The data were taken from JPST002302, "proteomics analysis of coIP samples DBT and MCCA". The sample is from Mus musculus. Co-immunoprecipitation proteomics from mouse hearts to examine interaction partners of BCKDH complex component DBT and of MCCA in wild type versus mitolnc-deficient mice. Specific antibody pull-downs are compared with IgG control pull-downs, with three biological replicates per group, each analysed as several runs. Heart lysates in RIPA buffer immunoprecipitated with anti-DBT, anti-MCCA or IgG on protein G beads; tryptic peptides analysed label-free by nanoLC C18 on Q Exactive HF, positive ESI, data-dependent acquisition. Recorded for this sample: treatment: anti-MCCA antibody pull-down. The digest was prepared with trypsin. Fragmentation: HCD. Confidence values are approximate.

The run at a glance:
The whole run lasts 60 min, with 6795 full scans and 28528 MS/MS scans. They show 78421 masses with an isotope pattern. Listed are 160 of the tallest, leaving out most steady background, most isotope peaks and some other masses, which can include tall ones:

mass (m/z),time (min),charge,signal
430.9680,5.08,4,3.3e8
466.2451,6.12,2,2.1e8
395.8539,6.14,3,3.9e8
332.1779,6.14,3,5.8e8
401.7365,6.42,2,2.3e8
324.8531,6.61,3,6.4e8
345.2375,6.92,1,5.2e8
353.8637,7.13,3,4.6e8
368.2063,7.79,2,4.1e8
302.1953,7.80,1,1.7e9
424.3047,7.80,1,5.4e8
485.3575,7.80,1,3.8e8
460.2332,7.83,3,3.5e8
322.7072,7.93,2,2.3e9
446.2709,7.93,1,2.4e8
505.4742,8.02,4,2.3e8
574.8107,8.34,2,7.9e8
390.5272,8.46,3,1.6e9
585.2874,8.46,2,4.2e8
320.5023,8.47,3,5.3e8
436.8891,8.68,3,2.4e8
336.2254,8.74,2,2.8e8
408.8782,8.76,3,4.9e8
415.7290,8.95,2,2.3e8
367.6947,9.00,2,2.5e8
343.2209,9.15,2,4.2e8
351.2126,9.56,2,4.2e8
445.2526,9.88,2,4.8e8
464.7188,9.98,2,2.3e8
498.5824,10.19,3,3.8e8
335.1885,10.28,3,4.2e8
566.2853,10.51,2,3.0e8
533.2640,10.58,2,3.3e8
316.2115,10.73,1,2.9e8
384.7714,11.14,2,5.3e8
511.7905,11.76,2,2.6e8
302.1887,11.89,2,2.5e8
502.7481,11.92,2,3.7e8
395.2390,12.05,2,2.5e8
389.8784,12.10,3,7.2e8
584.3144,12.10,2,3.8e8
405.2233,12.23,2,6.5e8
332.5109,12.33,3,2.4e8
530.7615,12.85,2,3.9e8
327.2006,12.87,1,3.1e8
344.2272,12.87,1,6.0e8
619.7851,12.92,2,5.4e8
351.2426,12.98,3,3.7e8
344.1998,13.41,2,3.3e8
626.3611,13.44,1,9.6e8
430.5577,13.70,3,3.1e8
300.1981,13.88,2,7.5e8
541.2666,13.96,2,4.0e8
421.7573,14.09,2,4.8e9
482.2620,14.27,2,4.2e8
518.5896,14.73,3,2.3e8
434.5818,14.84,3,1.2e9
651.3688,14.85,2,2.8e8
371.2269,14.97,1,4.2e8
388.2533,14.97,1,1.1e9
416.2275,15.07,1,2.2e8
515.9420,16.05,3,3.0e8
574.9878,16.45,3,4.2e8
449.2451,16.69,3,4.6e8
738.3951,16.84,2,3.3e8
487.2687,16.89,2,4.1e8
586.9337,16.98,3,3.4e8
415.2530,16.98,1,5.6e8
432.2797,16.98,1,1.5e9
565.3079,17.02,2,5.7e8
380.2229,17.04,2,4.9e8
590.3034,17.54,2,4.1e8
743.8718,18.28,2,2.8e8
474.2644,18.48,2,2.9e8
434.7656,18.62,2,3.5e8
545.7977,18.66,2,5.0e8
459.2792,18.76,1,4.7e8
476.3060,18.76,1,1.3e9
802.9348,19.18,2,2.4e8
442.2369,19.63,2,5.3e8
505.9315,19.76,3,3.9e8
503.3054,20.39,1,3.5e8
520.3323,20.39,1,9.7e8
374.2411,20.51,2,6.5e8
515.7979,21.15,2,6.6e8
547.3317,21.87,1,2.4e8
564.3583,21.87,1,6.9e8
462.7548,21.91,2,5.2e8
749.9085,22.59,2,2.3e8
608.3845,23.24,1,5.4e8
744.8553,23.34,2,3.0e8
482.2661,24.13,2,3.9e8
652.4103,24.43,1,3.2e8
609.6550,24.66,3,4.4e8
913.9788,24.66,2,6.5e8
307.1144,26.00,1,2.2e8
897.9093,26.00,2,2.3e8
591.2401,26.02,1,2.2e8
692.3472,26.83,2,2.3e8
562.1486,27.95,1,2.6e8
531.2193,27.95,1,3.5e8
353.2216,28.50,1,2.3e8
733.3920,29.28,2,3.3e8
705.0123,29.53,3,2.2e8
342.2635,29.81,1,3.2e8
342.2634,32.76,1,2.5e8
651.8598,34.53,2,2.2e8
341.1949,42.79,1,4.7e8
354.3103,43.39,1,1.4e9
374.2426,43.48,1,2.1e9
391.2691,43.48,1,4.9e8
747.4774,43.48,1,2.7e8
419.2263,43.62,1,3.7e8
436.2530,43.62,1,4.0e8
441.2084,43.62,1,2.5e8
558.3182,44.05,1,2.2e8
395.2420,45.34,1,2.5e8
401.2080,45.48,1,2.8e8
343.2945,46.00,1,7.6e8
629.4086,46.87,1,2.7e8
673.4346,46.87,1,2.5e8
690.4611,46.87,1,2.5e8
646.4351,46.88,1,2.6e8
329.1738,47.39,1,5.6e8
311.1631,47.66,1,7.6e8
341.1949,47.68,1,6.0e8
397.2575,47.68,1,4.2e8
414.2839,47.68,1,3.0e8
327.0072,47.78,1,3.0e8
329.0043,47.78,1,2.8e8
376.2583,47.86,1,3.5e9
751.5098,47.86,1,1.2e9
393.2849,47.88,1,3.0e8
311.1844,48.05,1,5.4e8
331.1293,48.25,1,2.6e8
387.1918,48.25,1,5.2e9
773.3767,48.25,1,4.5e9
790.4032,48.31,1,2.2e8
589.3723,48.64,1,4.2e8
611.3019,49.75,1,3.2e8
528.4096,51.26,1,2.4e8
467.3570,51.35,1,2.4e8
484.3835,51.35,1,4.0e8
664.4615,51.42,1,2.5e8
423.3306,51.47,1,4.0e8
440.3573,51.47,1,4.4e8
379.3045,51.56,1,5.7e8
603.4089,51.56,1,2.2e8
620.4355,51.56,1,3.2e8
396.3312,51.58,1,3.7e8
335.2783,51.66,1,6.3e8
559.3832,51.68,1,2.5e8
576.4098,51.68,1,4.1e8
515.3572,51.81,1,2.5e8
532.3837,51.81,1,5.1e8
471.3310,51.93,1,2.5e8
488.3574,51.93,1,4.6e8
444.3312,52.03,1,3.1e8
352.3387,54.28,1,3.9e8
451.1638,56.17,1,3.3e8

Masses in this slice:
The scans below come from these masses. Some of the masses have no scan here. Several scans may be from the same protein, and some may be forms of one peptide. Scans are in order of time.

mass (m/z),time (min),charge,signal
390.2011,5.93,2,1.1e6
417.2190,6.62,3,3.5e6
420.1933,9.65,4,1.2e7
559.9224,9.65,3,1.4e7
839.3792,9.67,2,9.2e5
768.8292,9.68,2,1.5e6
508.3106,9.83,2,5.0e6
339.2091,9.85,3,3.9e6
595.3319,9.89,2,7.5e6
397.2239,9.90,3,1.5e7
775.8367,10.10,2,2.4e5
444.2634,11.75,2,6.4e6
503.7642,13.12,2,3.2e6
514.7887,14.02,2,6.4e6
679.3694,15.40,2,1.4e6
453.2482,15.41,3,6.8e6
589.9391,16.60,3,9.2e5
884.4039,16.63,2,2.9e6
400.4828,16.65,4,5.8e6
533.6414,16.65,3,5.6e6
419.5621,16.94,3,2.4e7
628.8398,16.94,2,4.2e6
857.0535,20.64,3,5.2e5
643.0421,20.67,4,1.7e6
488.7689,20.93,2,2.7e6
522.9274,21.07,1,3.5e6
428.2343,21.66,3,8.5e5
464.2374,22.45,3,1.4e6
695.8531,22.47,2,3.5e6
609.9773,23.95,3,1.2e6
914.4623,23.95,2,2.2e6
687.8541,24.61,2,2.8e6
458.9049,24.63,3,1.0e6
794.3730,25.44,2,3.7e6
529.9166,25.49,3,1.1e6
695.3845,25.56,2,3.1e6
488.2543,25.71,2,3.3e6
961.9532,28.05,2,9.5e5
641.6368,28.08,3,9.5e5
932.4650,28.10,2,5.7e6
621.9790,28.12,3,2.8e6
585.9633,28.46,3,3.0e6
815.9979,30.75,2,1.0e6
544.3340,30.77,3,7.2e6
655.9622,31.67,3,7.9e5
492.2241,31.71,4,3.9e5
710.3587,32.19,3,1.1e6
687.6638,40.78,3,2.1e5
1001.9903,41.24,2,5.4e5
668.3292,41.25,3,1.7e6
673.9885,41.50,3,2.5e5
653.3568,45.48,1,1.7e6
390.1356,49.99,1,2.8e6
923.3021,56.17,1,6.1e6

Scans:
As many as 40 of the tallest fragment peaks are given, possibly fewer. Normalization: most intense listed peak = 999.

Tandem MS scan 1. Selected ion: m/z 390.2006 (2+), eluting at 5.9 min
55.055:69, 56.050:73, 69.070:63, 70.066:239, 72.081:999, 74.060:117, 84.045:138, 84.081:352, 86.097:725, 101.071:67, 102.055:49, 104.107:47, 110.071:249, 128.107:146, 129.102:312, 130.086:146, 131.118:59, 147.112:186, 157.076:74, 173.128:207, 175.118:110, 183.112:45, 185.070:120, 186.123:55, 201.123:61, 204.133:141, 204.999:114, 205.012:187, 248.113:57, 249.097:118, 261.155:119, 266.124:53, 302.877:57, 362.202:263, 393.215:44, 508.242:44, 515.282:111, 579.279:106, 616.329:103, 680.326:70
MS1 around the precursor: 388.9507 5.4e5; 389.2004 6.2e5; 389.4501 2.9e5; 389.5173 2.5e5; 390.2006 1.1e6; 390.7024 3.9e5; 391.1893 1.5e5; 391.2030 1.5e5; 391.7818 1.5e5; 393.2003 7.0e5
Interpretation: VTADM[Oxidation]VK (confidence 99%)
Protein: Laminin subunit beta-1 (Lamb1, P02469)
What each peak is: 72.081 imm V, 74.060 imm T, 84.081 imm K-NH3, 129.102 y1-H2O, 130.086 y1-NH3, 147.112 y1, 173.128 a2, 183.112 b2-H2O, 201.123 b2, 393.215 y3, 508.242 y4, 515.282 y5-CH4SO, 579.279 y5, 616.329 y6-CH4SO, 680.326 y6

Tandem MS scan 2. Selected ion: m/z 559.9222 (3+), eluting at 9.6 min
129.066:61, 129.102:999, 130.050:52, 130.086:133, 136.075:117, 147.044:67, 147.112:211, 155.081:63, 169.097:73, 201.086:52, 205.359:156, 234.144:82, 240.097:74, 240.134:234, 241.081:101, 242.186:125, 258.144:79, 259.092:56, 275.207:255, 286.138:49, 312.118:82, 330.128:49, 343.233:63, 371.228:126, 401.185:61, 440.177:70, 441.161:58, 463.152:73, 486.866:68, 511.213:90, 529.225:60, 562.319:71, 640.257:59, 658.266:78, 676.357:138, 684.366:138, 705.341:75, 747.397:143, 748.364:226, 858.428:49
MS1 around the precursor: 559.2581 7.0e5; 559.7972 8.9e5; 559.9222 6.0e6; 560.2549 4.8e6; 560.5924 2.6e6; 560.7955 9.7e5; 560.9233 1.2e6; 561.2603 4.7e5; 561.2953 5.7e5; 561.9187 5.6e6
Interpretation: QAEEAEEQSNTNLSK (confidence 90%)
Protein: Myosin-2 (Myh2, G3UW82)
What each peak is: 129.102 y1-H2O, 130.086 y1-NH3, 147.112 y1, 234.144 y2, 312.118 b3-NH3, 330.128 int(AEE), 440.177 b4-H2O, 441.161 b4-NH3, 511.213 b5-H2O, 529.225 b5, 562.319 y5, 640.257 b6-H2O, 658.266 b6, 676.357 y6

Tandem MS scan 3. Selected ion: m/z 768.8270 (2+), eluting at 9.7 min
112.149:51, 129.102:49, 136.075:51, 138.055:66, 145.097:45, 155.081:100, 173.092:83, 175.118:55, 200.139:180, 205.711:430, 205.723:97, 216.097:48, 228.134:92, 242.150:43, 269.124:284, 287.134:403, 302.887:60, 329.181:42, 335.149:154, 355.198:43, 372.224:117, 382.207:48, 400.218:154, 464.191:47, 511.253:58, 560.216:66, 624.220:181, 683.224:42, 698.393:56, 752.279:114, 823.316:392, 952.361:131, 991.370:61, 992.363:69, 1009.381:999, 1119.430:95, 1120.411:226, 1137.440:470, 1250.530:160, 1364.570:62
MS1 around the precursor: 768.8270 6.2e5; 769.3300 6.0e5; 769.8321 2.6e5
Interpretation: ATNLQGEAQC[Carbamidomethyl]EC[Carbamidomethyl]R (confidence 99%)
Protein: Myosin-binding protein C, cardiac-type (Mybpc3, O70468)
What each peak is: 145.097 a2, 155.081 b2-H2O, 173.092 b2, 175.118 y1, 200.139 int(NL-CO), 216.097 int(TN), 228.134 int(NL), 242.150 int(LQ), 269.124 b3-H2O, 287.134 b3, 329.181 int(TNL), 335.149 y2, 372.224 a4, 382.207 b4-H2O, 400.218 b4, 464.191 y3, 511.253 b5-NH3, 560.216 y9-H2O^2, 624.220 y4, 752.279 y5, 823.316 y6, 952.361 y7, 991.370 y8-H2O, 992.363 y8-NH3, 1009.381 y8, 1119.430 y9-H2O, 1120.411 y9-NH3, 1137.440 y9, 1250.530 y10, 1364.570 y11

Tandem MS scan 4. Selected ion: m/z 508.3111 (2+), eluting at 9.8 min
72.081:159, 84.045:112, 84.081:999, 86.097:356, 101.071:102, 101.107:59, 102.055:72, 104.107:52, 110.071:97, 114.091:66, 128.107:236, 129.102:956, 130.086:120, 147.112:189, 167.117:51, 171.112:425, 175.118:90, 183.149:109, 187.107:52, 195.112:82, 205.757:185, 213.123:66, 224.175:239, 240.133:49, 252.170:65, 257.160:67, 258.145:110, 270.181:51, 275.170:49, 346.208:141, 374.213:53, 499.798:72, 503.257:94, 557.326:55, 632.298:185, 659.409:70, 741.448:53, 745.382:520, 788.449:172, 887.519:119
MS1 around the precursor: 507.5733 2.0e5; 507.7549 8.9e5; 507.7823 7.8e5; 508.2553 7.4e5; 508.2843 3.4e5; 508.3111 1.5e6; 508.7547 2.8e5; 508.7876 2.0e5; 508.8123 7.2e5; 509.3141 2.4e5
Interpretation: KVESLIAQK (confidence 99%)
Protein: Laminin subunit beta-1 (Lamb1, P02469)
What each peak is: 72.081 imm V, 84.045 imm E-H2O, 84.081 imm K-NH3, 86.097 imm L/I, 101.071 imm Q, 101.107 a1, 102.055 imm E, 129.102 y1-H2O, 130.086 y1-NH3, 147.112 y1, 257.160 y2-H2O, 258.145 y2-NH3, 275.170 y2, 346.208 y3, 499.798 precursor-NH3^2, 557.326 b5, 659.409 y6, 741.448 b7, 788.449 y7, 887.519 y8

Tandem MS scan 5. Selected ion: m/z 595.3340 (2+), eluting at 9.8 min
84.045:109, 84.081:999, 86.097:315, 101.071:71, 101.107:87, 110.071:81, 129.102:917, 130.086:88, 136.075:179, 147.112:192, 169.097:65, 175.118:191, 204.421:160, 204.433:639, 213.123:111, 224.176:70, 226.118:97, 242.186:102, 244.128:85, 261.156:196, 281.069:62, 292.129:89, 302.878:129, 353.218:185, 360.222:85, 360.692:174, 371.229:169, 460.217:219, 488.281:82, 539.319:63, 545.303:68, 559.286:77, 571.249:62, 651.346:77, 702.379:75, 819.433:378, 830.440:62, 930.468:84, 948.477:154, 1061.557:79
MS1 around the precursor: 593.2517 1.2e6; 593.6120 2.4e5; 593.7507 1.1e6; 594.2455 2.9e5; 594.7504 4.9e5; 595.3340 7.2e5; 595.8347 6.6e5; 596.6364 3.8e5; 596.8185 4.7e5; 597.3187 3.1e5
Interpretation: KLEPAYQVNK (confidence 99%)
Protein: Myosin-binding protein C, cardiac-type (Mybpc3, O70468)
What each peak is: 84.045 imm E-H2O, 84.081 imm K-NH3, 86.097 imm L/I, 101.071 imm Q, 101.107 a1, 129.102 y1-H2O, 130.086 y1-NH3, 136.075 imm Y, 147.112 y1, 224.176 b2-H2O, 242.186 b2, 244.128 y2-NH3, 261.156 y2, 353.218 b3-H2O, 360.222 y3, 371.229 b3, 460.217 int(PAYQ), 488.281 y4, 539.319 b5, 559.286 int(PAYQV), 651.346 y5, 702.379 b6, 819.433 y7, 830.440 b7, 930.468 y8-H2O, 948.477 y8, 1061.557 y9

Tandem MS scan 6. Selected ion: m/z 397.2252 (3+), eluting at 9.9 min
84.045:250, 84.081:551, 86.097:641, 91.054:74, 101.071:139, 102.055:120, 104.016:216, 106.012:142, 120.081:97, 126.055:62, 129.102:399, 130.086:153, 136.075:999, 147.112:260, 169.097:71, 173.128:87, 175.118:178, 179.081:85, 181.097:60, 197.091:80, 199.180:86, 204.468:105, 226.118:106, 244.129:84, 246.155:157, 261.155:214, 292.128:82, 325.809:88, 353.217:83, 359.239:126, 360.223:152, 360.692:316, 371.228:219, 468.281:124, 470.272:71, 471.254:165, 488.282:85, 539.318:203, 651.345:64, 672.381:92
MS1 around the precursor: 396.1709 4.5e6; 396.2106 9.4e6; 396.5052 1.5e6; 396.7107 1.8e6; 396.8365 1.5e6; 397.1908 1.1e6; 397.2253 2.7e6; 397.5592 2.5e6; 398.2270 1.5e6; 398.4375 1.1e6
Same neutral mass as scan 5, at another charge and at about the same time. Shared peaks include that scan's b3, b5, y1, y2, y3, y4 and y5.
Interpretation: KLEPAYQVNK (confidence 99%)
Protein: Myosin-binding protein C, cardiac-type (Mybpc3, O70468)
What each peak is: 84.045 imm E-H2O, 84.081 imm K-NH3, 86.097 imm L/I, 101.071 imm Q, 102.055 imm E, 129.102 y1-H2O, 130.086 y1-NH3, 136.075 imm Y, 147.112 y1, 169.097 int(PA), 244.129 y2-NH3, 261.155 y2, 292.128 int(YQ), 353.217 b3-H2O, 360.223 y3, 371.228 b3, 468.281 b4, 470.272 y4-H2O, 471.254 y4-NH3, 488.282 y4, 539.318 b5, 651.345 y5

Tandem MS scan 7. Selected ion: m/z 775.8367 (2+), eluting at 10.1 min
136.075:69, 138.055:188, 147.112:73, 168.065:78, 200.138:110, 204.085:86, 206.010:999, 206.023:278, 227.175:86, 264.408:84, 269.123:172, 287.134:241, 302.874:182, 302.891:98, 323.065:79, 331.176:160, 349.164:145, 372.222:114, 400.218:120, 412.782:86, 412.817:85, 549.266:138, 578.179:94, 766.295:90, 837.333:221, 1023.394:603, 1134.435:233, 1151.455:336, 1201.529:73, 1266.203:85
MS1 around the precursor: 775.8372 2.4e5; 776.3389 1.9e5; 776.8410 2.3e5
Compared with scan 3, the neutral mass is about 14.02 Da heavier. The peaks in common include scan 3's b3 and b4. Shifted by that mass: scan 3's y2 to 349.164, y5 to 766.295, y6 to 837.333, y8 to 1023.394, y9 to 1151.455.
Interpretation: ATNLQGEAQC[Carbamidomethyl]EC[Carbamidomethyl]R[Methyl] (confidence 70%); ATNLQGEAQC[Carbamidomethyl]E[Methyl]C[Carbamidomethyl]R (confidence 20%)
These differ only in where the modification sits.
Protein: Myosin-binding protein C, cardiac-type (Mybpc3, O70468)
What each peak is under the best match: 269.123 b3-H2O, 287.134 b3, 349.164 y2, 372.222 a4, 400.218 b4, 766.295 y5, 837.333 y6, 1023.394 y8, 1134.435 y9-NH3, 1151.455 y9

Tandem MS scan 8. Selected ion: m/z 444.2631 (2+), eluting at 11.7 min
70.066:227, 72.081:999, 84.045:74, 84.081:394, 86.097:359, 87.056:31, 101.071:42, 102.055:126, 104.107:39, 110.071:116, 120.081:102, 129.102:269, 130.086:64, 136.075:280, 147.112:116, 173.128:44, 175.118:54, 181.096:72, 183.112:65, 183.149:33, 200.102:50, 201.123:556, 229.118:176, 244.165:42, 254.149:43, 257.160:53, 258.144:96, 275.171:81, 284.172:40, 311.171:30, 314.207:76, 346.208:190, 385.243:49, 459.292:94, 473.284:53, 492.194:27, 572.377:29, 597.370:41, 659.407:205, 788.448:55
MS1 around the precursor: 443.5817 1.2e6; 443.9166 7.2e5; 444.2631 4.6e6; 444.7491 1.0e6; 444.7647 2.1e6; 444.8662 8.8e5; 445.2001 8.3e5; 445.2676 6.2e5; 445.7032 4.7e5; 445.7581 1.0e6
Against scan 4, the neutral mass is about 128.10 Da lighter. Shared peaks include scan 4's y1, y2, y3, y6 and y7.
Interpretation: VESLIAQK (confidence 99%)
Protein: Laminin subunit beta-1 (Lamb1, P02469)
What each peak is: 72.081 imm V, 84.045 imm E-H2O, 84.081 imm K-NH3, 86.097 imm L/I, 101.071 imm Q, 102.055 imm E, 129.102 y1-H2O, 130.086 y1-NH3, 147.112 y1, 200.102 int(AQ), 201.123 a2, 229.118 b2, 257.160 y2-H2O, 258.144 y2-NH3, 275.171 y2, 314.207 int(SLI), 346.208 y3, 385.243 int(SLIA), 459.292 y4, 572.377 y5, 659.407 y6, 788.448 y7

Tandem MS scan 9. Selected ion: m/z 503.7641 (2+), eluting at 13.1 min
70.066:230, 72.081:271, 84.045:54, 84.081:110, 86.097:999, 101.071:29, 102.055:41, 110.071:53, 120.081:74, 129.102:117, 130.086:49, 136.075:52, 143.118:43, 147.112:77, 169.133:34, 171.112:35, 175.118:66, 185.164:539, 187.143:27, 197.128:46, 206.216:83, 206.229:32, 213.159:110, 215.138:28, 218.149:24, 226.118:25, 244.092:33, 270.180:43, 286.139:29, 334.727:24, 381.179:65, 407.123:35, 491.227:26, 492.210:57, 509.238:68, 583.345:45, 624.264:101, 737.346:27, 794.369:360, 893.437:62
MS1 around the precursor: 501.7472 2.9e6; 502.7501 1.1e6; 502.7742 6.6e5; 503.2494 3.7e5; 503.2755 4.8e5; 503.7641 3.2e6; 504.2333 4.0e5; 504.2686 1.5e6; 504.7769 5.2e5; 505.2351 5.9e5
Interpretation: IVGLDQM[Dioxidation]AK (confidence 90%)
Protein: Myosin-11 (Myh11, O08638)
What each peak is: 72.081 imm V, 84.045 imm Q-NH3, 84.081 imm K-NH3, 86.097 imm L/I, 101.071 imm Q, 129.102 y1-H2O, 130.086 y1-NH3, 143.118 int(GL-CO), 147.112 y1, 171.112 int(GL), 185.164 a2, 213.159 b2, 218.149 y2, 244.092 int(DQ), 270.180 b3, 286.139 int(GLD), 381.179 y3, 407.123 int(DQM[Dioxidation]), 491.227 y4-H2O, 492.210 y4-NH3, 509.238 y4, 624.264 y5, 737.346 y6, 794.369 y7, 893.437 y8

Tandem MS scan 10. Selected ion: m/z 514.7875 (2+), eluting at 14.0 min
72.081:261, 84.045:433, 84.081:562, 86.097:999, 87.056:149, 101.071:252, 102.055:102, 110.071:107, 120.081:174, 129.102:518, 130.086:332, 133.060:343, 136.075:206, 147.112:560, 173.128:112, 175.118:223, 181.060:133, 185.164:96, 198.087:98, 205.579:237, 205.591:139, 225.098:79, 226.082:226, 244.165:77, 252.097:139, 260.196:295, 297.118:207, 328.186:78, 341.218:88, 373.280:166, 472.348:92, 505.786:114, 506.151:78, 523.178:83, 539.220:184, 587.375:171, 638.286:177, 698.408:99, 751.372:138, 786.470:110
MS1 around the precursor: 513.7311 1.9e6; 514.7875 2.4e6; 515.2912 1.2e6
Interpretation: QNAQDVLLK (confidence 99%)
Protein: Laminin subunit beta-1 (Lamb1, P02469)
What each peak is: 72.081 imm V, 84.045 imm Q-NH3, 84.081 imm K-NH3, 86.097 imm L/I, 87.056 imm N, 101.071 a1, 129.102 y1-H2O, 130.086 y1-NH3, 147.112 y1, 225.098 b2-H2O, 226.082 b2-NH3, 260.196 y2, 297.118 b3-NH3, 328.186 int(DVL), 373.280 y3, 472.348 y4, 505.786 precursor-H2O^2, 539.220 b5-H2O, 587.375 y5, 638.286 b6-H2O, 698.408 y6-NH3, 751.372 b7-H2O, 786.470 y7

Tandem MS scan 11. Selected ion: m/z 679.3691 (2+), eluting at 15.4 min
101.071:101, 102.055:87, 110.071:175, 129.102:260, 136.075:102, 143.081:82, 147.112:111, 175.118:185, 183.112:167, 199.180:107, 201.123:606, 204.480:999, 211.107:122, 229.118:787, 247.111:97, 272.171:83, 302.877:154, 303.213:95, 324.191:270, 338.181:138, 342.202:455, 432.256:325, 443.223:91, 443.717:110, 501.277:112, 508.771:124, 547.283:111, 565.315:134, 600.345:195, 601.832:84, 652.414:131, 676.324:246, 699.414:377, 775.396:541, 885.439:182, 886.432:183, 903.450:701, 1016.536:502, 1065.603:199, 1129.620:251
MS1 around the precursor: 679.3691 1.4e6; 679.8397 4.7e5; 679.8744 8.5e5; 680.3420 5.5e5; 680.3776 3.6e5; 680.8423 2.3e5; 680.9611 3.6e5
Interpretation: EVLLQVEDERK (confidence 99%)
Protein: Myosin-11 (Myh11, O08638)
What each peak is: 101.071 imm Q, 102.055 a1, 129.102 y1-H2O, 147.112 y1, 201.123 a2, 211.107 b2-H2O, 229.118 b2, 303.213 y2, 324.191 b3-H2O, 342.202 b3, 432.256 y3, 443.223 y7-H2O^2, 443.717 y7-NH3^2, 508.771 y8^2, 547.283 y4, 565.315 y9^2, 676.324 y5, 775.396 y6, 885.439 y7-H2O, 886.432 y7-NH3, 903.450 y7, 1016.536 y8, 1129.620 y9

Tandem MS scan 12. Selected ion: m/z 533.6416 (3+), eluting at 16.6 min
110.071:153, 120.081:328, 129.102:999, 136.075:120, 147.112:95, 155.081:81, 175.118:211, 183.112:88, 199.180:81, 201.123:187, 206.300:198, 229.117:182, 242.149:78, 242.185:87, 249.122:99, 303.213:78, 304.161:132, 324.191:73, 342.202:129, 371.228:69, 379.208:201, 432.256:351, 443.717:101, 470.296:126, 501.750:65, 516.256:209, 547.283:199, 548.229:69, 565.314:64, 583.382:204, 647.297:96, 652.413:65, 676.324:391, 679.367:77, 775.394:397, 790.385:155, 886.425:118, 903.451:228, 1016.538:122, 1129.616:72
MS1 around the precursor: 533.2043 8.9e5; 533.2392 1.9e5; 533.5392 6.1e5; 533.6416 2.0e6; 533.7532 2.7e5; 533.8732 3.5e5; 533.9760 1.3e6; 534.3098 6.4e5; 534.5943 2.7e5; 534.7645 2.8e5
Compared with scan 11, the neutral mass is about 241.18 Da heavier. Recurring here: that scan's y3, y4, y5, y6, y7, y8, y9 and y9^2. Moved by the same mass: that scan's b2 to 470.296 (b4 here), b3 to 583.382 (b5 here).
Interpretation: LKEVLLQVEDERK (confidence 99%)
Protein: Myosin-11 (Myh11, O08638)
What each peak is: 129.102 y1-H2O, 147.112 y1, 201.123 int(EV-CO), 229.117 int(EV), 242.149 int(LQ), 242.185 b2, 303.213 y2, 324.191 int(EVL-H2O), 342.202 int(EVL), 371.228 b3, 432.256 y3, 443.717 y7-NH3^2, 470.296 b4, 547.283 y4, 565.314 y9^2, 583.382 b5, 676.324 y5, 679.367 y11^2, 775.394 y6, 886.425 y7-NH3, 903.451 y7, 1016.538 y8, 1129.616 y9

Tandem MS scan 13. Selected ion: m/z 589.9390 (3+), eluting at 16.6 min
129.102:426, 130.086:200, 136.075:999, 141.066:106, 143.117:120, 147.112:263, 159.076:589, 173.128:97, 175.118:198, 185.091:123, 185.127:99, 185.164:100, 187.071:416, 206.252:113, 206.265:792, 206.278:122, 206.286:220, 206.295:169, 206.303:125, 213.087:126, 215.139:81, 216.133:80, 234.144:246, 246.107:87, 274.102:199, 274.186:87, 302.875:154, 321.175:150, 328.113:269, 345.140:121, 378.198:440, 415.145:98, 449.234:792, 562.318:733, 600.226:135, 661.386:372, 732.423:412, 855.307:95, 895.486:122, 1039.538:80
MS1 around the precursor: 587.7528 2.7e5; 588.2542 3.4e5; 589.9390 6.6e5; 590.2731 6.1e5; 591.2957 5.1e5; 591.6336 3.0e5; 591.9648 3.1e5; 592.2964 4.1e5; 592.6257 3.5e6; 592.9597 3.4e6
Interpretation: DASPDDQGSYAVIAGSSK (confidence 99%)
Protein: Myosin-binding protein C, cardiac-type (Mybpc3, O70468)
What each peak is: 129.102 y1-H2O, 130.086 y1-NH3, 136.075 imm Y, 147.112 y1, 159.076 a2, 185.091 int(SP), 185.127 int(IA), 187.071 b2, 213.087 int(PD), 216.133 y2-H2O, 234.144 y2, 246.107 a3, 274.102 b3, 321.175 y3, 328.113 int(PDD), 378.198 y4, 415.145 int(SPDD), 449.234 y5, 562.318 y6, 600.226 int(PDDQGS), 661.386 y7, 732.423 y8, 855.307 b9-H2O, 895.486 y9, 1039.538 y11

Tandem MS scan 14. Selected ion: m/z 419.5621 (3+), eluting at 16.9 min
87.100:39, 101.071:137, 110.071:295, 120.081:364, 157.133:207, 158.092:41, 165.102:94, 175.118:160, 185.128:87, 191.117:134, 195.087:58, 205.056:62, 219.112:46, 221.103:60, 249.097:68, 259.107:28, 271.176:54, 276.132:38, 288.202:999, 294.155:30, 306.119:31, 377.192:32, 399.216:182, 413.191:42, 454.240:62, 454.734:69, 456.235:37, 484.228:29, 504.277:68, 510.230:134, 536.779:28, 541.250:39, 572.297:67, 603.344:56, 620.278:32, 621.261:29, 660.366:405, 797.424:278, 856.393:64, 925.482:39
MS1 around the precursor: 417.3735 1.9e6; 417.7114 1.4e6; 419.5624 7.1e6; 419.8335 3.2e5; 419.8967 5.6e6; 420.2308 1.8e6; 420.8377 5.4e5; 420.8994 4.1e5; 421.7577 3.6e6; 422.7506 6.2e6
Interpretation: IAFQHGVTDLR (confidence 99%)
Protein: a variant or close relative of Myosin-binding protein C, cardiac-type (Mybpc3, O70468)
What each peak is: 101.071 imm Q, 110.071 imm H, 120.081 imm F, 157.133 a2, 158.092 y1-NH3, 175.118 y1, 185.128 b2, 191.117 int(AF-CO), 195.087 int(HG), 219.112 int(AF), 271.176 y2-NH3, 276.132 int(FQ), 288.202 y2, 294.155 int(HGV), 399.216 y7^2, 413.191 int(FQH), 454.240 y8-H2O^2, 454.734 y8-NH3^2, 484.228 int(AFQH), 504.277 y4, 536.779 y9^2, 572.297 y10^2, 603.344 y5, 660.366 y6, 797.424 y7, 925.482 y8

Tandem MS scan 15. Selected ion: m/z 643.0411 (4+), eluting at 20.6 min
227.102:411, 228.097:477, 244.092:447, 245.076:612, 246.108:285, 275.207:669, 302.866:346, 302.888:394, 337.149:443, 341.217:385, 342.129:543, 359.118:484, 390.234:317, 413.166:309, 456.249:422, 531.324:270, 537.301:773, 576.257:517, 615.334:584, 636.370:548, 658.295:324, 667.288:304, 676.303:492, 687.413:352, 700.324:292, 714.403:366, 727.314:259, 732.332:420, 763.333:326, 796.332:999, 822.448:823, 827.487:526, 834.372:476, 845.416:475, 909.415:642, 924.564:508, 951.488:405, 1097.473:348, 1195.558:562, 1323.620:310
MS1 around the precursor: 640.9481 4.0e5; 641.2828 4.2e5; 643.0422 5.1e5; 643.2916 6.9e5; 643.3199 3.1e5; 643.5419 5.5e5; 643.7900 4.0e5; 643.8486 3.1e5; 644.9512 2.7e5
Interpretation: ASTGPHPDAPEDAGADEEWVFDKK (confidence 90%)
Protein: a variant or close relative of Myosin-binding protein C, cardiac-type (Mybpc3, O70468)
What each peak is: 228.097 int(STG-H2O), 244.092 int(DAG), 246.108 int(STG), 275.207 y2, 342.129 int(PED), 390.234 y3, 413.166 int(DAPE), 537.301 y4, 636.370 y5, 763.333 b8, 822.448 y6, 834.372 b9, 951.488 y7, 1195.558 y9, 1323.620 y11

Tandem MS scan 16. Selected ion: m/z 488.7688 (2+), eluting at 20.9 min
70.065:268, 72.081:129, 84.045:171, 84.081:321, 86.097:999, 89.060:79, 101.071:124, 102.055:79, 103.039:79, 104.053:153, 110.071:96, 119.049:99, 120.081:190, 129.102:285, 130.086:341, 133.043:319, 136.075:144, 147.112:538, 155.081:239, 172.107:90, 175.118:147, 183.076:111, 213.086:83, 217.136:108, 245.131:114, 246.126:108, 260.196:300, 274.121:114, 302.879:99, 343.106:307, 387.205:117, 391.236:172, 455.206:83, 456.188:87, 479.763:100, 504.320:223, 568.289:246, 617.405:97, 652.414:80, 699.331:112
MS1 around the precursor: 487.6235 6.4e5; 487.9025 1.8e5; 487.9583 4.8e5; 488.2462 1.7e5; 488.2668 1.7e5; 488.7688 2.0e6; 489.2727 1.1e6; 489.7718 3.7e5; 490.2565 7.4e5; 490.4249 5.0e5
Interpretation: QAC[Carbamidomethyl]ILMIK (confidence 99%)
Protein: Myosin-11 (Myh11, O08638)
What each peak is: 84.045 imm Q-NH3, 84.081 imm K-NH3, 86.097 imm L/I, 101.071 a1, 104.053 imm M, 129.102 y1-H2O, 130.086 y1-NH3, 133.043 imm C(cam), 147.112 y1, 172.107 a2, 183.076 b2-NH3, 217.136 int(LM-CO), 245.131 int(LM), 246.126 int(C[Carbamidomethyl]I-CO), 260.196 y2, 274.121 int(C[Carbamidomethyl]I), 343.106 b3-NH3, 387.205 int(C[Carbamidomethyl]IL), 391.236 y3, 455.206 b4-H2O, 456.188 b4-NH3, 479.763 precursor-H2O^2, 504.320 y4, 568.289 b5-H2O, 617.405 y5, 699.331 b6-H2O

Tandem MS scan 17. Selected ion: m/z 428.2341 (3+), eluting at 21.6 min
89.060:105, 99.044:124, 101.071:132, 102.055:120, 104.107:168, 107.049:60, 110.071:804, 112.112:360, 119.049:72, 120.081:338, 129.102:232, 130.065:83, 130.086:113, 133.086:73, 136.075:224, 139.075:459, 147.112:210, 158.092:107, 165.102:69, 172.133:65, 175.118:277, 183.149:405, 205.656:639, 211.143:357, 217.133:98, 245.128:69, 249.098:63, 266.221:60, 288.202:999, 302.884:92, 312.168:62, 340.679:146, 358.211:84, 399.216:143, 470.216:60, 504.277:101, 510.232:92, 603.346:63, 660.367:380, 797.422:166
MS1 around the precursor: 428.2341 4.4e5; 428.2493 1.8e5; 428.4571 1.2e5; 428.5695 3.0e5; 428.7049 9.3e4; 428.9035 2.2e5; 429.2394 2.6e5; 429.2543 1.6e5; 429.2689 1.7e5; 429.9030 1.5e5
Compared with scan 14, this peptide measures about 26.02 Da heavier. Recurring here: scan 14's y1, y2, y4, y5, y6, y7 and y7^2. Shifted by that mass: scan 14's b2 to 211.143.
Interpretation: [Delta:H(2)C(2)]-IAFQHGVTDLR (confidence 85%); none of these (confidence 15%)
Protein: a variant or close relative of Myosin-binding protein C, cardiac-type (Mybpc3, O70468)
What each peak is: 101.071 imm Q, 110.071 imm H, 112.112 a1, 120.081 imm F, 158.092 y1-NH3, 175.118 y1, 183.149 a2, 211.143 b2, 288.202 y2, 312.168 b5^2, 340.679 b6^2, 358.211 b3, 399.216 y7^2, 470.216 int(FQHG), 504.277 y4, 603.346 y5, 660.367 y6, 797.422 y7

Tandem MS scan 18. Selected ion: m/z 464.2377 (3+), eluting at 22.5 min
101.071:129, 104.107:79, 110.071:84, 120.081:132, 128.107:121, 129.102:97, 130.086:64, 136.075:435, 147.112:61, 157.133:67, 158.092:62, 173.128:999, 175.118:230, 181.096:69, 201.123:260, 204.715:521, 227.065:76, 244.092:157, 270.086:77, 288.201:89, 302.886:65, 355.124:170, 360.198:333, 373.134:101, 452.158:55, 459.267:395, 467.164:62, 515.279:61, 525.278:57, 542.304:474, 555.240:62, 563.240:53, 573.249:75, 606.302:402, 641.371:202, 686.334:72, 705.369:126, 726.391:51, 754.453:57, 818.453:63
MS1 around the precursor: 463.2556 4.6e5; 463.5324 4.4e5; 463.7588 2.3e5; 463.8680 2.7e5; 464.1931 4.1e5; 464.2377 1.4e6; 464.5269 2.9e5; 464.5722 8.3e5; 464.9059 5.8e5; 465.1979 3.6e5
Interpretation: SLEDQLVM[Oxidation]VGQR (confidence 99%)
Protein: Myosin-binding protein C, cardiac-type (Mybpc3, O70468)
What each peak is: 101.071 imm Q, 158.092 y1-NH3, 173.128 a2, 175.118 y1, 201.123 b2, 244.092 int(DQ), 355.124 int(EDQ-H2O), 360.198 y3, 373.134 int(EDQ), 459.267 y4, 542.304 y5-CH4SO, 555.240 b5-H2O, 573.249 b5, 606.302 y5, 641.371 y6-CH4SO, 686.334 b6, 705.369 y6, 754.453 y7-CH4SO, 818.453 y7

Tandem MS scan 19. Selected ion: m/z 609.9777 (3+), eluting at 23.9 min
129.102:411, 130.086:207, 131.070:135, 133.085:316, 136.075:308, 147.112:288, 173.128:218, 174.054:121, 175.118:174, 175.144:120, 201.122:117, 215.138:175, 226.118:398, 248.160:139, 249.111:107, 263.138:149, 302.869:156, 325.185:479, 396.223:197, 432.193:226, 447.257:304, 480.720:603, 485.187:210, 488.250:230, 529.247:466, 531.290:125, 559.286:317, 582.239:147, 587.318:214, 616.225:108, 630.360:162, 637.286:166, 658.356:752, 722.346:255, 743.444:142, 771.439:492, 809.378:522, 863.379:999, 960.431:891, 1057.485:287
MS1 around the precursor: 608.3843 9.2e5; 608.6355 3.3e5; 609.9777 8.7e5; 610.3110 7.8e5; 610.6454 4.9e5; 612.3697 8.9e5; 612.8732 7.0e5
Interpretation: APQVYVLPPPEEEMTK (confidence 99%)
Protein: Immunoglobulin heavy constant gamma 2A (Ighg2a, P01865) (or a close relative)
What each peak is: 129.102 y1-H2O, 130.086 y1-NH3, 136.075 imm Y, 147.112 y1, 226.118 int(PQ), 248.160 y2, 263.138 int(VY), 325.185 int(PQV), 396.223 b4, 432.193 y7^2, 480.720 y8^2, 485.187 int(PEEE), 488.250 int(PQVY), 529.247 y9^2, 531.290 a5, 559.286 b5, 582.239 int(PPEEE), 587.318 int(PQVYV), 616.225 int(PEEEM), 630.360 a6, 637.286 y5, 658.356 b6, 743.444 a7, 771.439 b7, 863.379 y7, 960.431 y8, 1057.485 y9

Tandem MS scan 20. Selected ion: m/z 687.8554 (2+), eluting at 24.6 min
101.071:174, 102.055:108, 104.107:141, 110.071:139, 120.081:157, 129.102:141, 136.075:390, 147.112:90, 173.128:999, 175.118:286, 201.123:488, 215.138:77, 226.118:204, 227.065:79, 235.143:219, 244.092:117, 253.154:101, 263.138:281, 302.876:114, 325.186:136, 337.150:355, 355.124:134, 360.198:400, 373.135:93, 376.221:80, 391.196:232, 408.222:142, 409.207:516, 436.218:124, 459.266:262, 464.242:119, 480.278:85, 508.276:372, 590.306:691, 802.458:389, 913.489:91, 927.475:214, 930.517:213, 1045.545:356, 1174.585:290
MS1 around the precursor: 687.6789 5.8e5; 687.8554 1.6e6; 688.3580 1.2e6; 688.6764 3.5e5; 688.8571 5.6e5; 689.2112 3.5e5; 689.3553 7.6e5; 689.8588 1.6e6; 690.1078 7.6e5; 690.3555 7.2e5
Against scan 18, the neutral mass is about 16.00 Da lighter. Shared peaks include that scan's b2, y1, y3 and y4. Moved by the same mass: scan 18's y5 to 590.306, y7 to 802.458.
Interpretation: SLEDQLVMVGQR (confidence 99%)
Protein: Myosin-binding protein C, cardiac-type (Mybpc3, O70468)
What each peak is: 101.071 imm Q, 102.055 imm E, 173.128 a2, 175.118 y1, 201.123 b2, 244.092 int(DQ), 355.124 int(EDQ-H2O), 360.198 y3, 373.135 int(EDQ), 459.266 y4, 590.306 y5, 802.458 y7, 913.489 y8-NH3, 930.517 y8, 1045.545 y9, 1174.585 y10

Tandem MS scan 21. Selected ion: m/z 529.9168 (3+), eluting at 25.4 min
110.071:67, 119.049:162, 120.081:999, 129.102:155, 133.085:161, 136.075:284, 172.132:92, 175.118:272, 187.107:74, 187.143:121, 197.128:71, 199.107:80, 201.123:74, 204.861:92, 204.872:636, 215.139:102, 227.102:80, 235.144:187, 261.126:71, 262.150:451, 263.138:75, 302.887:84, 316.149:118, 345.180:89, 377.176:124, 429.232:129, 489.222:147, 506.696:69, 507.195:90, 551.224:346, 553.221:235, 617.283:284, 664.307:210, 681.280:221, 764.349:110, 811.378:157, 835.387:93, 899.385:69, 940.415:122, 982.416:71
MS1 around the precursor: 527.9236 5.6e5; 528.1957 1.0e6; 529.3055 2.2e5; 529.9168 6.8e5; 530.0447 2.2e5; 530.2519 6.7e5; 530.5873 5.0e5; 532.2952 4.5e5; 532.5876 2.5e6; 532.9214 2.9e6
Interpretation: ITDVIM[Oxidation]AFQAM[Oxidation]C[Carbamidomethyl]R (confidence 99%)
Protein: Myosin-11 (Myh11, O08638)
What each peak is: 120.081 imm F, 175.118 y1, 187.143 a2, 197.128 b2-H2O, 215.139 b2, 316.149 int(TDV), 429.232 b4, 489.222 y4-CH4SO, 553.221 y4, 617.283 y5-CH4SO, 681.280 y5, 764.349 y6-CH4SO, 835.387 y7-CH4SO, 899.385 y7, 982.416 y8-CH4SO

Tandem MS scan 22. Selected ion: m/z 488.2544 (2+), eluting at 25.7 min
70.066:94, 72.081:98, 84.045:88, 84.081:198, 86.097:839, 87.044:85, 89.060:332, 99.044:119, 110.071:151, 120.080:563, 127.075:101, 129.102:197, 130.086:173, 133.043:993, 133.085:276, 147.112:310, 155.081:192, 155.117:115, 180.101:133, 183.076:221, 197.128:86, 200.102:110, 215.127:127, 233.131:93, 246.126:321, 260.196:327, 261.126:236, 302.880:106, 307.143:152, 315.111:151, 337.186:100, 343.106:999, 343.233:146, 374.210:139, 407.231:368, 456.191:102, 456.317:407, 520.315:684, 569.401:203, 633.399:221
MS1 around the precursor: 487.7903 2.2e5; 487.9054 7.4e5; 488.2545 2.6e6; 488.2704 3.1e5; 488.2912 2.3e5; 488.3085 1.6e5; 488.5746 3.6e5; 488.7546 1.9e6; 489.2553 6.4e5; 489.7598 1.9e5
Interpretation: [Gln->pyro-Glu]-QAC[Carbamidomethyl]ILM[Oxidation]IK (confidence 99%)
Protein: Myosin-11 (Myh11, O08638)
What each peak is: 84.045 a1, 84.081 imm K-NH3, 86.097 imm L/I, 129.102 y1-H2O, 130.086 y1-NH3, 133.043 imm C(cam), 147.112 y1, 155.081 a2, 183.076 b2, 233.131 int(LM[Oxidation]-CO), 260.196 y2, 261.126 int(LM[Oxidation]), 315.111 a3, 343.106 b3, 343.233 y3-CH4SO, 374.210 int(ILM[Oxidation]), 407.231 y3, 456.191 b4, 456.317 y4-CH4SO, 520.315 y4, 569.401 y5-CH4SO, 633.399 y5

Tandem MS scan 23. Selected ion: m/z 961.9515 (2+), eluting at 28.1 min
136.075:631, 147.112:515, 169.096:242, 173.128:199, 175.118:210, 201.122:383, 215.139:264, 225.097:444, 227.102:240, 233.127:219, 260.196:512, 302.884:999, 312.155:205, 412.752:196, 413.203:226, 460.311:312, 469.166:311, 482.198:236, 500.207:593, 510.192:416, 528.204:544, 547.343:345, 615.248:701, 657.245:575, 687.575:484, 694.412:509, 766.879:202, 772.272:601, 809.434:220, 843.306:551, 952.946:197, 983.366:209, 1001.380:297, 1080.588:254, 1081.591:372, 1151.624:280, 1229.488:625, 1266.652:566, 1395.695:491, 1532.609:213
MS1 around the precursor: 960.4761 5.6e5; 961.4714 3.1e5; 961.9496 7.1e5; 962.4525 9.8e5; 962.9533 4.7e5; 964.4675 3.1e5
Interpretation: TSDSHEDAGTLDFSSLLK (confidence 99%)
Protein: a variant or close relative of Myosin-binding protein C, cardiac-type (Mybpc3, O70468)
What each peak is: 147.112 y1, 173.128 int(SL-CO), 201.122 int(SL), 215.139 int(TL), 225.097 int(SH), 260.196 y2, 460.311 y4, 469.166 int(DSHE), 500.207 a5, 510.192 b5-H2O, 528.204 b5, 547.343 y5, 615.248 b12^2, 657.245 b6, 694.412 y6, 766.879 y14^2, 772.272 b7, 809.434 y7, 843.306 b8, 952.946 precursor-H2O^2, 983.366 b10-H2O, 1001.380 b10, 1080.588 y10, 1151.624 y11, 1229.488 b12, 1266.652 y12, 1395.695 y13, 1532.609 b15-H2O

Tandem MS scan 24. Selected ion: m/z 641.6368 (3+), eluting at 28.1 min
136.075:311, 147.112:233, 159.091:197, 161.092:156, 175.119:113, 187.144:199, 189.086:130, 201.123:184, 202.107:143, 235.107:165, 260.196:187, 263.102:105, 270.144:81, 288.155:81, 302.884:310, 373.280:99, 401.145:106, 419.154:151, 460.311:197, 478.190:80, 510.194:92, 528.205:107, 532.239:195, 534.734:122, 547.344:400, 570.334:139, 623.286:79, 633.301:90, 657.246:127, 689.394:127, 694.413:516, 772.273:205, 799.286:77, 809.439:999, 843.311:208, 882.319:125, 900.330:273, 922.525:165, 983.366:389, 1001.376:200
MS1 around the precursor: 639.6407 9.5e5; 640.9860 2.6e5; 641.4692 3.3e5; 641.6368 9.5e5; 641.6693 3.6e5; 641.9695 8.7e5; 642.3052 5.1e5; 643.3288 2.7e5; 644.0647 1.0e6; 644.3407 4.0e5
Same neutral mass as scan 23, at another charge and at about the same time. Shared peaks include that scan's b8, b10, y1, y2, y4, y5, y6 and y7.
Interpretation: TSDSHEDAGTLDFSSLLK (confidence 99%)
Protein: a variant or close relative of Myosin-binding protein C, cardiac-type (Mybpc3, O70468)
What each peak is: 147.112 y1, 161.092 a2, 187.144 y3^2, 189.086 b2, 201.123 int(SL), 235.107 int(FS), 260.196 y2, 263.102 int(DF), 270.144 int(SSL-H2O), 288.155 int(SSL), 373.280 y3, 460.311 y4, 510.194 b5-H2O, 528.205 b5, 547.344 y5, 657.246 b6, 694.413 y6, 772.273 b7, 809.439 y7, 843.311 b8, 882.319 b9-H2O, 900.330 b9, 922.525 y8, 983.366 b10-H2O, 1001.376 b10

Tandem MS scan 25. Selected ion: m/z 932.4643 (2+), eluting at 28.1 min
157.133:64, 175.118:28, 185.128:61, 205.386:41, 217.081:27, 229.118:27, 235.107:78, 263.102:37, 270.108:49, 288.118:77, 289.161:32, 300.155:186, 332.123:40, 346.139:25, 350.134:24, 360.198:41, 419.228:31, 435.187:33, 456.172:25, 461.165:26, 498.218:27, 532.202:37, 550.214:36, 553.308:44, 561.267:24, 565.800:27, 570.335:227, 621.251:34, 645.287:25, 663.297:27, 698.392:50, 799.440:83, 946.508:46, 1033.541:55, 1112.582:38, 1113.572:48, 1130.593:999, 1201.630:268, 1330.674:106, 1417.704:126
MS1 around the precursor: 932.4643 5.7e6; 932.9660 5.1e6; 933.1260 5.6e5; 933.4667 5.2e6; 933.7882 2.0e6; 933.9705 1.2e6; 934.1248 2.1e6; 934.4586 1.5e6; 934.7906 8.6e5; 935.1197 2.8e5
Interpretation: ALDFSEAPSFTQPLANR (confidence 99%)
Protein: Myosin-binding protein C, cardiac-type (Mybpc3, O70468)
What each peak is: 157.133 a2, 175.118 y1, 185.128 b2, 217.081 int(SE), 229.118 int(LD), 235.107 int(FS), 263.102 int(DF), 270.108 int(SEA-H2O), 288.118 int(SEA), 289.161 y2, 300.155 b3, 332.123 int(DFS-H2O), 350.134 int(DFS), 360.198 y3, 435.187 int(FSEA), 553.308 y5-NH3, 561.267 int(PSFTQ), 565.800 y10^2, 570.335 y5, 645.287 b6-H2O, 663.297 b6, 698.392 y6, 799.440 y7, 946.508 y8, 1033.541 y9, 1112.582 y10-H2O, 1113.572 y10-NH3, 1130.593 y10, 1201.630 y11, 1330.674 y12, 1417.704 y13

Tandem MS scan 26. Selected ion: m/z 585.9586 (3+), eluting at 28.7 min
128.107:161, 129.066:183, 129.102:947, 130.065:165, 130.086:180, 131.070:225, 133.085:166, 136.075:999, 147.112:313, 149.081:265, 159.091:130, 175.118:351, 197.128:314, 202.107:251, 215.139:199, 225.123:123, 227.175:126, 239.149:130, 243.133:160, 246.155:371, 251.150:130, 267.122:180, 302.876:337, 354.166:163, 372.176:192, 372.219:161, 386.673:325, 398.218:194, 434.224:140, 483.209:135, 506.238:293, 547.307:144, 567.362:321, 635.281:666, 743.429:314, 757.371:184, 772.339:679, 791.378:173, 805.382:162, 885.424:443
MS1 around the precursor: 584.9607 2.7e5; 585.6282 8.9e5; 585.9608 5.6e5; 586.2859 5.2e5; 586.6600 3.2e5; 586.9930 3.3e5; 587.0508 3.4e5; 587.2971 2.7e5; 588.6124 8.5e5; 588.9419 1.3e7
Interpretation: KQELEEILHEMEAR via the M+1 peak (confidence 75%); KQ[Deamidated]ELEEILHEMEAR (confidence 10%); none of these (confidence 15%)
The 1 Da shift has two readings: isotope or deamidation.
Protein: Myosin-11 (Myh11, O08638)
What each peak is under the best match: 175.118 y1, 239.149 b2-H2O, 246.155 y2, 354.166 int(ELE-H2O), 372.176 int(ELE), 386.673 y6^2, 506.238 y4, 635.281 y5, 757.371 b6, 772.339 y6, 805.382 y13-NH3^2, 885.424 y7

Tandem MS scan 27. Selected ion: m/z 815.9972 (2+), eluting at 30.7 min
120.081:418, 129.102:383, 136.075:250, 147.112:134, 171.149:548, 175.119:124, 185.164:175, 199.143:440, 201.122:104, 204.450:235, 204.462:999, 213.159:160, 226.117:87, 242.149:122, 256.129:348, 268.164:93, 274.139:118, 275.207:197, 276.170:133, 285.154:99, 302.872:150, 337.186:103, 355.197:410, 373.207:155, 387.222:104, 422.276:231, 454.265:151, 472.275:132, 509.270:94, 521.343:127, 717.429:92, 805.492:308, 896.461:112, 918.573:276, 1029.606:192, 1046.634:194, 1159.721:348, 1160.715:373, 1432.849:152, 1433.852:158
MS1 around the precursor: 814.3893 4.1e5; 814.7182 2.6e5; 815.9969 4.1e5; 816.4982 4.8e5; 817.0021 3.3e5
Interpretation: VVSSVLQLGNIVFKK (confidence 99%)
Protein: Myosin-11 (Myh11, O08638)
What each peak is: 120.081 imm F, 129.102 y1-H2O, 147.112 y1, 171.149 a2, 185.164 int(VL-CO), 199.143 b2, 213.159 int(VL), 242.149 int(LQ), 256.129 int(VSS-H2O), 268.164 b3-H2O, 274.139 int(VSS), 275.207 y2, 276.170 int(FK), 285.154 int(LGN), 355.197 b4-H2O, 373.207 b4, 387.222 int(SSVL), 422.276 y3, 454.265 b5-H2O, 472.275 b5, 521.343 y4, 805.492 y7, 918.573 y8, 1029.606 y9-NH3, 1046.634 y9, 1159.721 y10, 1160.715 y10+i, 1432.849 y13, 1433.852 y13+i

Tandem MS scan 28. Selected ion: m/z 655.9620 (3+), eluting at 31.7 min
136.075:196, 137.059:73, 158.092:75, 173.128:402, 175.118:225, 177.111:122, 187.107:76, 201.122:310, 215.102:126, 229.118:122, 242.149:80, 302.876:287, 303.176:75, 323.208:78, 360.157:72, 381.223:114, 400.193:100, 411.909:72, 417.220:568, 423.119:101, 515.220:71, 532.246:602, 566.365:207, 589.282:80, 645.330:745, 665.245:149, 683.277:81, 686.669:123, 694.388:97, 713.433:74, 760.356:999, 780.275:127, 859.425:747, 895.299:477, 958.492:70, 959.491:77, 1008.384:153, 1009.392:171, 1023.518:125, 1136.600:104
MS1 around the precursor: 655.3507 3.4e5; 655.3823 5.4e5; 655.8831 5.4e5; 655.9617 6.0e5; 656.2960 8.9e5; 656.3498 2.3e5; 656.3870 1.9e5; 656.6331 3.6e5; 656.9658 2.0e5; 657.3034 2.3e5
Interpretation: LQQELDDLVVDLDNQR + an iron(III) ion in place of three protons (+52.911 Da) (site open) (confidence 90%)
Protein: Myosin-11 (Myh11, O08638)
What each peak is: 158.092 y1-NH3, 175.118 y1, 187.107 int(VD-CO), 201.122 int(LD-CO), 215.102 int(VD), 229.118 int(LD), 242.149 b2, 303.176 y2, 400.193 y3-NH3, 417.220 y3, 515.220 y4-NH3, 532.246 y4, 645.330 y5, 665.245 b5, 760.356 y6, 780.275 b6, 859.425 y7, 895.299 b7, 958.492 y8, 959.491 y8+i, 1008.384 b8, 1009.392 b8+i

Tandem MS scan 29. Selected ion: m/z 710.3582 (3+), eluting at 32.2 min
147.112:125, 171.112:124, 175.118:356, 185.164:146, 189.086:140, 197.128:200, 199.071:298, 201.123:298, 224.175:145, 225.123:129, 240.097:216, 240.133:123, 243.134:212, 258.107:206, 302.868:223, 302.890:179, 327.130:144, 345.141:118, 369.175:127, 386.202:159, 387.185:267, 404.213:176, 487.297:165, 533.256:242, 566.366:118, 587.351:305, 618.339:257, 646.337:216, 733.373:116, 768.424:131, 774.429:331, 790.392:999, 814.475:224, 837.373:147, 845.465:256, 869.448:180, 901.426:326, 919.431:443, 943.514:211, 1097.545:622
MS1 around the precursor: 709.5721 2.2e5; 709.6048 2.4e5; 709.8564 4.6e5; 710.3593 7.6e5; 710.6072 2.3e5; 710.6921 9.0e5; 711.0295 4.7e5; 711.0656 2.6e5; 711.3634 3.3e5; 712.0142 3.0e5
Interpretation: [Formyl]-IKLEQQVDDLEGSLEQEK (confidence 80%); none of these (confidence 20%)
Protein: Myosin-2 (Myh2, G3UW82) (or a close relative), if the peptide is right
What each peak is: 147.112 y1, 201.123 int(SL), 225.123 int(LE-H2O), 240.097 int(EQ-H2O), 243.134 int(LE), 258.107 int(EQ), 386.202 y3-H2O, 387.185 y3-NH3, 404.213 y3, 533.256 y4, 646.337 y5, 733.373 y6, 768.424 b6, 790.392 y7, 901.426 y8-H2O, 919.431 y8, 1097.545 b9

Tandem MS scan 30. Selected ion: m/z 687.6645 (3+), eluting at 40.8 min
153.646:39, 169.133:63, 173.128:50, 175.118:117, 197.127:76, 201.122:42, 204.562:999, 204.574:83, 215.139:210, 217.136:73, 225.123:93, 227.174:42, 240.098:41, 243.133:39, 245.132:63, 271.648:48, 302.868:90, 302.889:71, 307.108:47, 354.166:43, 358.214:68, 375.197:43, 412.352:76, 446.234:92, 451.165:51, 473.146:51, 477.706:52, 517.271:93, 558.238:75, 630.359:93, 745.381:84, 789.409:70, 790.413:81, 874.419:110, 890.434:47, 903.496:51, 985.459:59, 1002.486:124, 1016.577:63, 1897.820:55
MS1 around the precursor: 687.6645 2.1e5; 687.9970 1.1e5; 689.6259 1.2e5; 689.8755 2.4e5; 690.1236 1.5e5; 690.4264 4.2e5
Interpretation: [Acetyl]-SLEADLM[Oxidation]QLQEDLAAAER (confidence 85%); none of these (confidence 15%)
Protein: Myosin-11 (Myh11, O08638)
What each peak is: 175.118 y1, 215.139 a2, 225.123 b2-H2O, 243.133 b2, 354.166 b3-H2O, 375.197 y3, 446.234 y4, 517.271 y5, 558.238 b5, 630.359 y6, 745.381 y7, 874.419 y8, 985.459 y9-NH3, 1002.486 y9

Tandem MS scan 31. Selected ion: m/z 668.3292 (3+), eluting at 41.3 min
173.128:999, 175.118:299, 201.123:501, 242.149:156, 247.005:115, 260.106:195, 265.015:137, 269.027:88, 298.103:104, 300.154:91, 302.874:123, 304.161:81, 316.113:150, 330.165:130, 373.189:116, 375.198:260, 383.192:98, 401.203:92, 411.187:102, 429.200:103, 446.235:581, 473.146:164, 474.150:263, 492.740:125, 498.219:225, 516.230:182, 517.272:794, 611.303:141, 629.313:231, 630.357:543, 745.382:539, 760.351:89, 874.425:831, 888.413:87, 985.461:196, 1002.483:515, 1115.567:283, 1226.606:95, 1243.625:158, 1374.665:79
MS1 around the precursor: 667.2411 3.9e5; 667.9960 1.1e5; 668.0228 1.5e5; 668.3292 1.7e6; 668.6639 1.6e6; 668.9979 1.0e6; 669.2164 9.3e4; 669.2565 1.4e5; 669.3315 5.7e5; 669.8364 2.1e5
Relative to scan 30, this peptide measures about 58.01 Da lighter. Recurring here: that scan's y1, y3, y4, y5, y6, y7, y8 and y9.
Interpretation: SLEADLMQLQEDLAAAER (confidence 99%)
Protein: Myosin-11 (Myh11, O08638)
What each peak is: 173.128 a2, 175.118 y1, 201.123 b2, 242.149 int(QL), 260.106 int(MQ), 298.103 int(EAD-H2O), 300.154 int(ADL), 304.161 y2, 316.113 int(EAD), 330.165 b3, 373.189 int(LMQ), 375.198 y3, 383.192 b4-H2O, 401.203 b4, 429.200 y8-NH3^2, 446.235 y4, 492.740 y9-H2O^2, 498.219 b5-H2O, 516.230 b5, 517.272 y5, 611.303 b6-H2O, 629.313 b6, 630.357 y6, 745.382 y7, 760.351 b7, 874.425 y8, 888.413 b8, 985.461 y9-NH3, 1002.483 y9, 1115.567 y10, 1226.606 y11-NH3, 1243.625 y11, 1374.665 y12

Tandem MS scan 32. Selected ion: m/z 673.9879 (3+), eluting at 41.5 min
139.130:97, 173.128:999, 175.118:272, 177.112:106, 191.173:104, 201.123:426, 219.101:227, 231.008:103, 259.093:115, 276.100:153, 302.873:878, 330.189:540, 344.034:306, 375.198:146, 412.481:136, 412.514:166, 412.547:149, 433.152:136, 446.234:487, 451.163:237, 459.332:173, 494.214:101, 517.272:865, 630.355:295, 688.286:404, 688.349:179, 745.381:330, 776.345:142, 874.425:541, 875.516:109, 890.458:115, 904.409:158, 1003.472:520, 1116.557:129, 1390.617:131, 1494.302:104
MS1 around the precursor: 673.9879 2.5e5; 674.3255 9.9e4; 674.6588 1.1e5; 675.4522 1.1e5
Against scan 31, this peptide measures about 16.98 Da heavier. Recurring here: scan 31's b2, y1, y3, y4, y5, y6, y7 and y8.
Interpretation: SLEADLM[Oxidation]QLQ[Deamidated]EDLAAAER (confidence 99%)
Protein: Myosin-11 (Myh11, O08638)
What each peak is: 173.128 a2, 175.118 y1, 201.123 b2, 259.093 int(Q[Deamidated]E), 276.100 int(M[Oxidation]Q), 375.198 y3, 446.234 y4, 517.272 y5, 630.355 y6, 745.381 y7, 776.345 b7, 874.425 y8, 904.409 b8, 1003.472 y9, 1116.557 y10, 1390.617 b12

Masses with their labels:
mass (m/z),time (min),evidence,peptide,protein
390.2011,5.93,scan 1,VTADM[Oxidation]VK,Lamb1
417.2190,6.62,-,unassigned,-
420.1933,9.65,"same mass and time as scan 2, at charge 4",QAEEAEEQSNTNLSK,Myh2
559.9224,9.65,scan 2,QAEEAEEQSNTNLSK,Myh2
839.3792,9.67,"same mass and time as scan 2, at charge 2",QAEEAEEQSNTNLSK,Myh2
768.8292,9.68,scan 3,ATNLQGEAQC[Carbamidomethyl]EC[Carbamidomethyl]R,Mybpc3
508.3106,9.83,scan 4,KVESLIAQK,Lamb1
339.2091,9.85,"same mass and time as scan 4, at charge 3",KVESLIAQK,Lamb1
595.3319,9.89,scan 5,KLEPAYQVNK,Mybpc3
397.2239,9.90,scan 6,KLEPAYQVNK,Mybpc3
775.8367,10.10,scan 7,ATNLQGEAQC[Carbamidomethyl]EC[Carbamidomethyl]R[Methyl] (site uncertain),Mybpc3
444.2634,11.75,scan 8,VESLIAQK,Lamb1
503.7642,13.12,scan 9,IVGLDQM[Dioxidation]AK,Myh11
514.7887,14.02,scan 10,QNAQDVLLK,Lamb1
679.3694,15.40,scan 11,EVLLQVEDERK,Myh11
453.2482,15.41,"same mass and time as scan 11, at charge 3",EVLLQVEDERK,Myh11
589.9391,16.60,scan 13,DASPDDQGSYAVIAGSSK,Mybpc3
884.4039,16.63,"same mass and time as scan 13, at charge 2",DASPDDQGSYAVIAGSSK,Mybpc3
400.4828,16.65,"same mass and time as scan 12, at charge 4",LKEVLLQVEDERK,Myh11
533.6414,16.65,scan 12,LKEVLLQVEDERK,Myh11
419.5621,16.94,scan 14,IAFQHGVTDLR,a variant or close relative of Mybpc3
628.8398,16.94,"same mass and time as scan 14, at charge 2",IAFQHGVTDLR,a variant or close relative of Mybpc3
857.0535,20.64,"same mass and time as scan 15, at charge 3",ASTGPHPDAPEDAGADEEWVFDKK,a variant or close relative of Mybpc3
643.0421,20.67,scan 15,ASTGPHPDAPEDAGADEEWVFDKK,a variant or close relative of Mybpc3
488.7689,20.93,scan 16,QAC[Carbamidomethyl]ILMIK,Myh11
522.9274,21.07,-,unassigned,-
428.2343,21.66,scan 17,[Delta:H(2)C(2)]-IAFQHGVTDLR,a variant or close relative of Mybpc3
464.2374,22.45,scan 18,SLEDQLVM[Oxidation]VGQR,Mybpc3
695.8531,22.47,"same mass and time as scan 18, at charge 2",SLEDQLVM[Oxidation]VGQR,Mybpc3
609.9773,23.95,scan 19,APQVYVLPPPEEEMTK,Ighg2a (or a close relative)
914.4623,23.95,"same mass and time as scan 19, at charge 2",APQVYVLPPPEEEMTK,Ighg2a (or a close relative)
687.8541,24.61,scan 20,SLEDQLVMVGQR,Mybpc3
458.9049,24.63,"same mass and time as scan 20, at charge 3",SLEDQLVMVGQR,Mybpc3
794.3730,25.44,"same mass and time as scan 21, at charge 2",ITDVIM[Oxidation]AFQAM[Oxidation]C[Carbamidomethyl]R,Myh11
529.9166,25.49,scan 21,ITDVIM[Oxidation]AFQAM[Oxidation]C[Carbamidomethyl]R,Myh11
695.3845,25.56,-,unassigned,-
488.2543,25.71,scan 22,[Gln->pyro-Glu]-QAC[Carbamidomethyl]ILM[Oxidation]IK,Myh11
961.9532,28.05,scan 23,TSDSHEDAGTLDFSSLLK,a variant or close relative of Mybpc3
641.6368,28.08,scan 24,TSDSHEDAGTLDFSSLLK,a variant or close relative of Mybpc3
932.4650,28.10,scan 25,ALDFSEAPSFTQPLANR,Mybpc3
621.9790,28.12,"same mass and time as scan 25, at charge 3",ALDFSEAPSFTQPLANR,Mybpc3
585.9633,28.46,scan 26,KQELEEILHEMEAR via the M+1 peak (uncertain),Myh11
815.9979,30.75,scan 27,VVSSVLQLGNIVFKK,Myh11
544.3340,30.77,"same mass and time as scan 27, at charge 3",VVSSVLQLGNIVFKK,Myh11
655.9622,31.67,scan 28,"LQQELDDLVVDLDNQR and an iron(III) ion in place of three protons (+52.911 Da), position not fixed by the fragments",Myh11
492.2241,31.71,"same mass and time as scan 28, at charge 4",LQQELDDLVVDLDNQR with an iron(III) ion in place of three protons (+52.911 Da) (unlocalised),Myh11
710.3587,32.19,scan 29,[Formyl]-IKLEQQVDDLEGSLEQEK (uncertain),"Myh2 (or a close relative), if the peptide is right"
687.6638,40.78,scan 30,[Acetyl]-SLEADLM[Oxidation]QLQEDLAAAER,Myh11
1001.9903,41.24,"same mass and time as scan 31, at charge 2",SLEADLMQLQEDLAAAER,Myh11
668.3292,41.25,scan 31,SLEADLMQLQEDLAAAER,Myh11
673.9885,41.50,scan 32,SLEADLM[Oxidation]QLQ[Deamidated]EDLAAAER,Myh11
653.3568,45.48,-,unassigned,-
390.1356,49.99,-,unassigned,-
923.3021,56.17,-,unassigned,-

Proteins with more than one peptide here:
- Scans 1, 4, 8 and 10: 4 peptides of Laminin subunit beta-1 (Lamb1, P02469). These scans cover residues 1477-1485, 1590-1596 and 1700-1708 of its 1786 residues.
- Scans 3, 5, 6, 7, 13, 14, 15, 17, 18, 20, 23, 24 and 25: 8 peptides of Myosin-binding protein C, cardiac-type (Mybpc3, O70468) or of its close relatives.
- Scans 9, 11, 12, 16, 21, 22, 26, 27, 28, 30, 31 and 32: 9 peptides of Myosin-11 (Myh11, O08638). These scans cover residues 349-363, 625-633, 745-752, 786-798, 917-930, 1425-1440, 1684-1701 and 1851-1863 of its 1972 residues.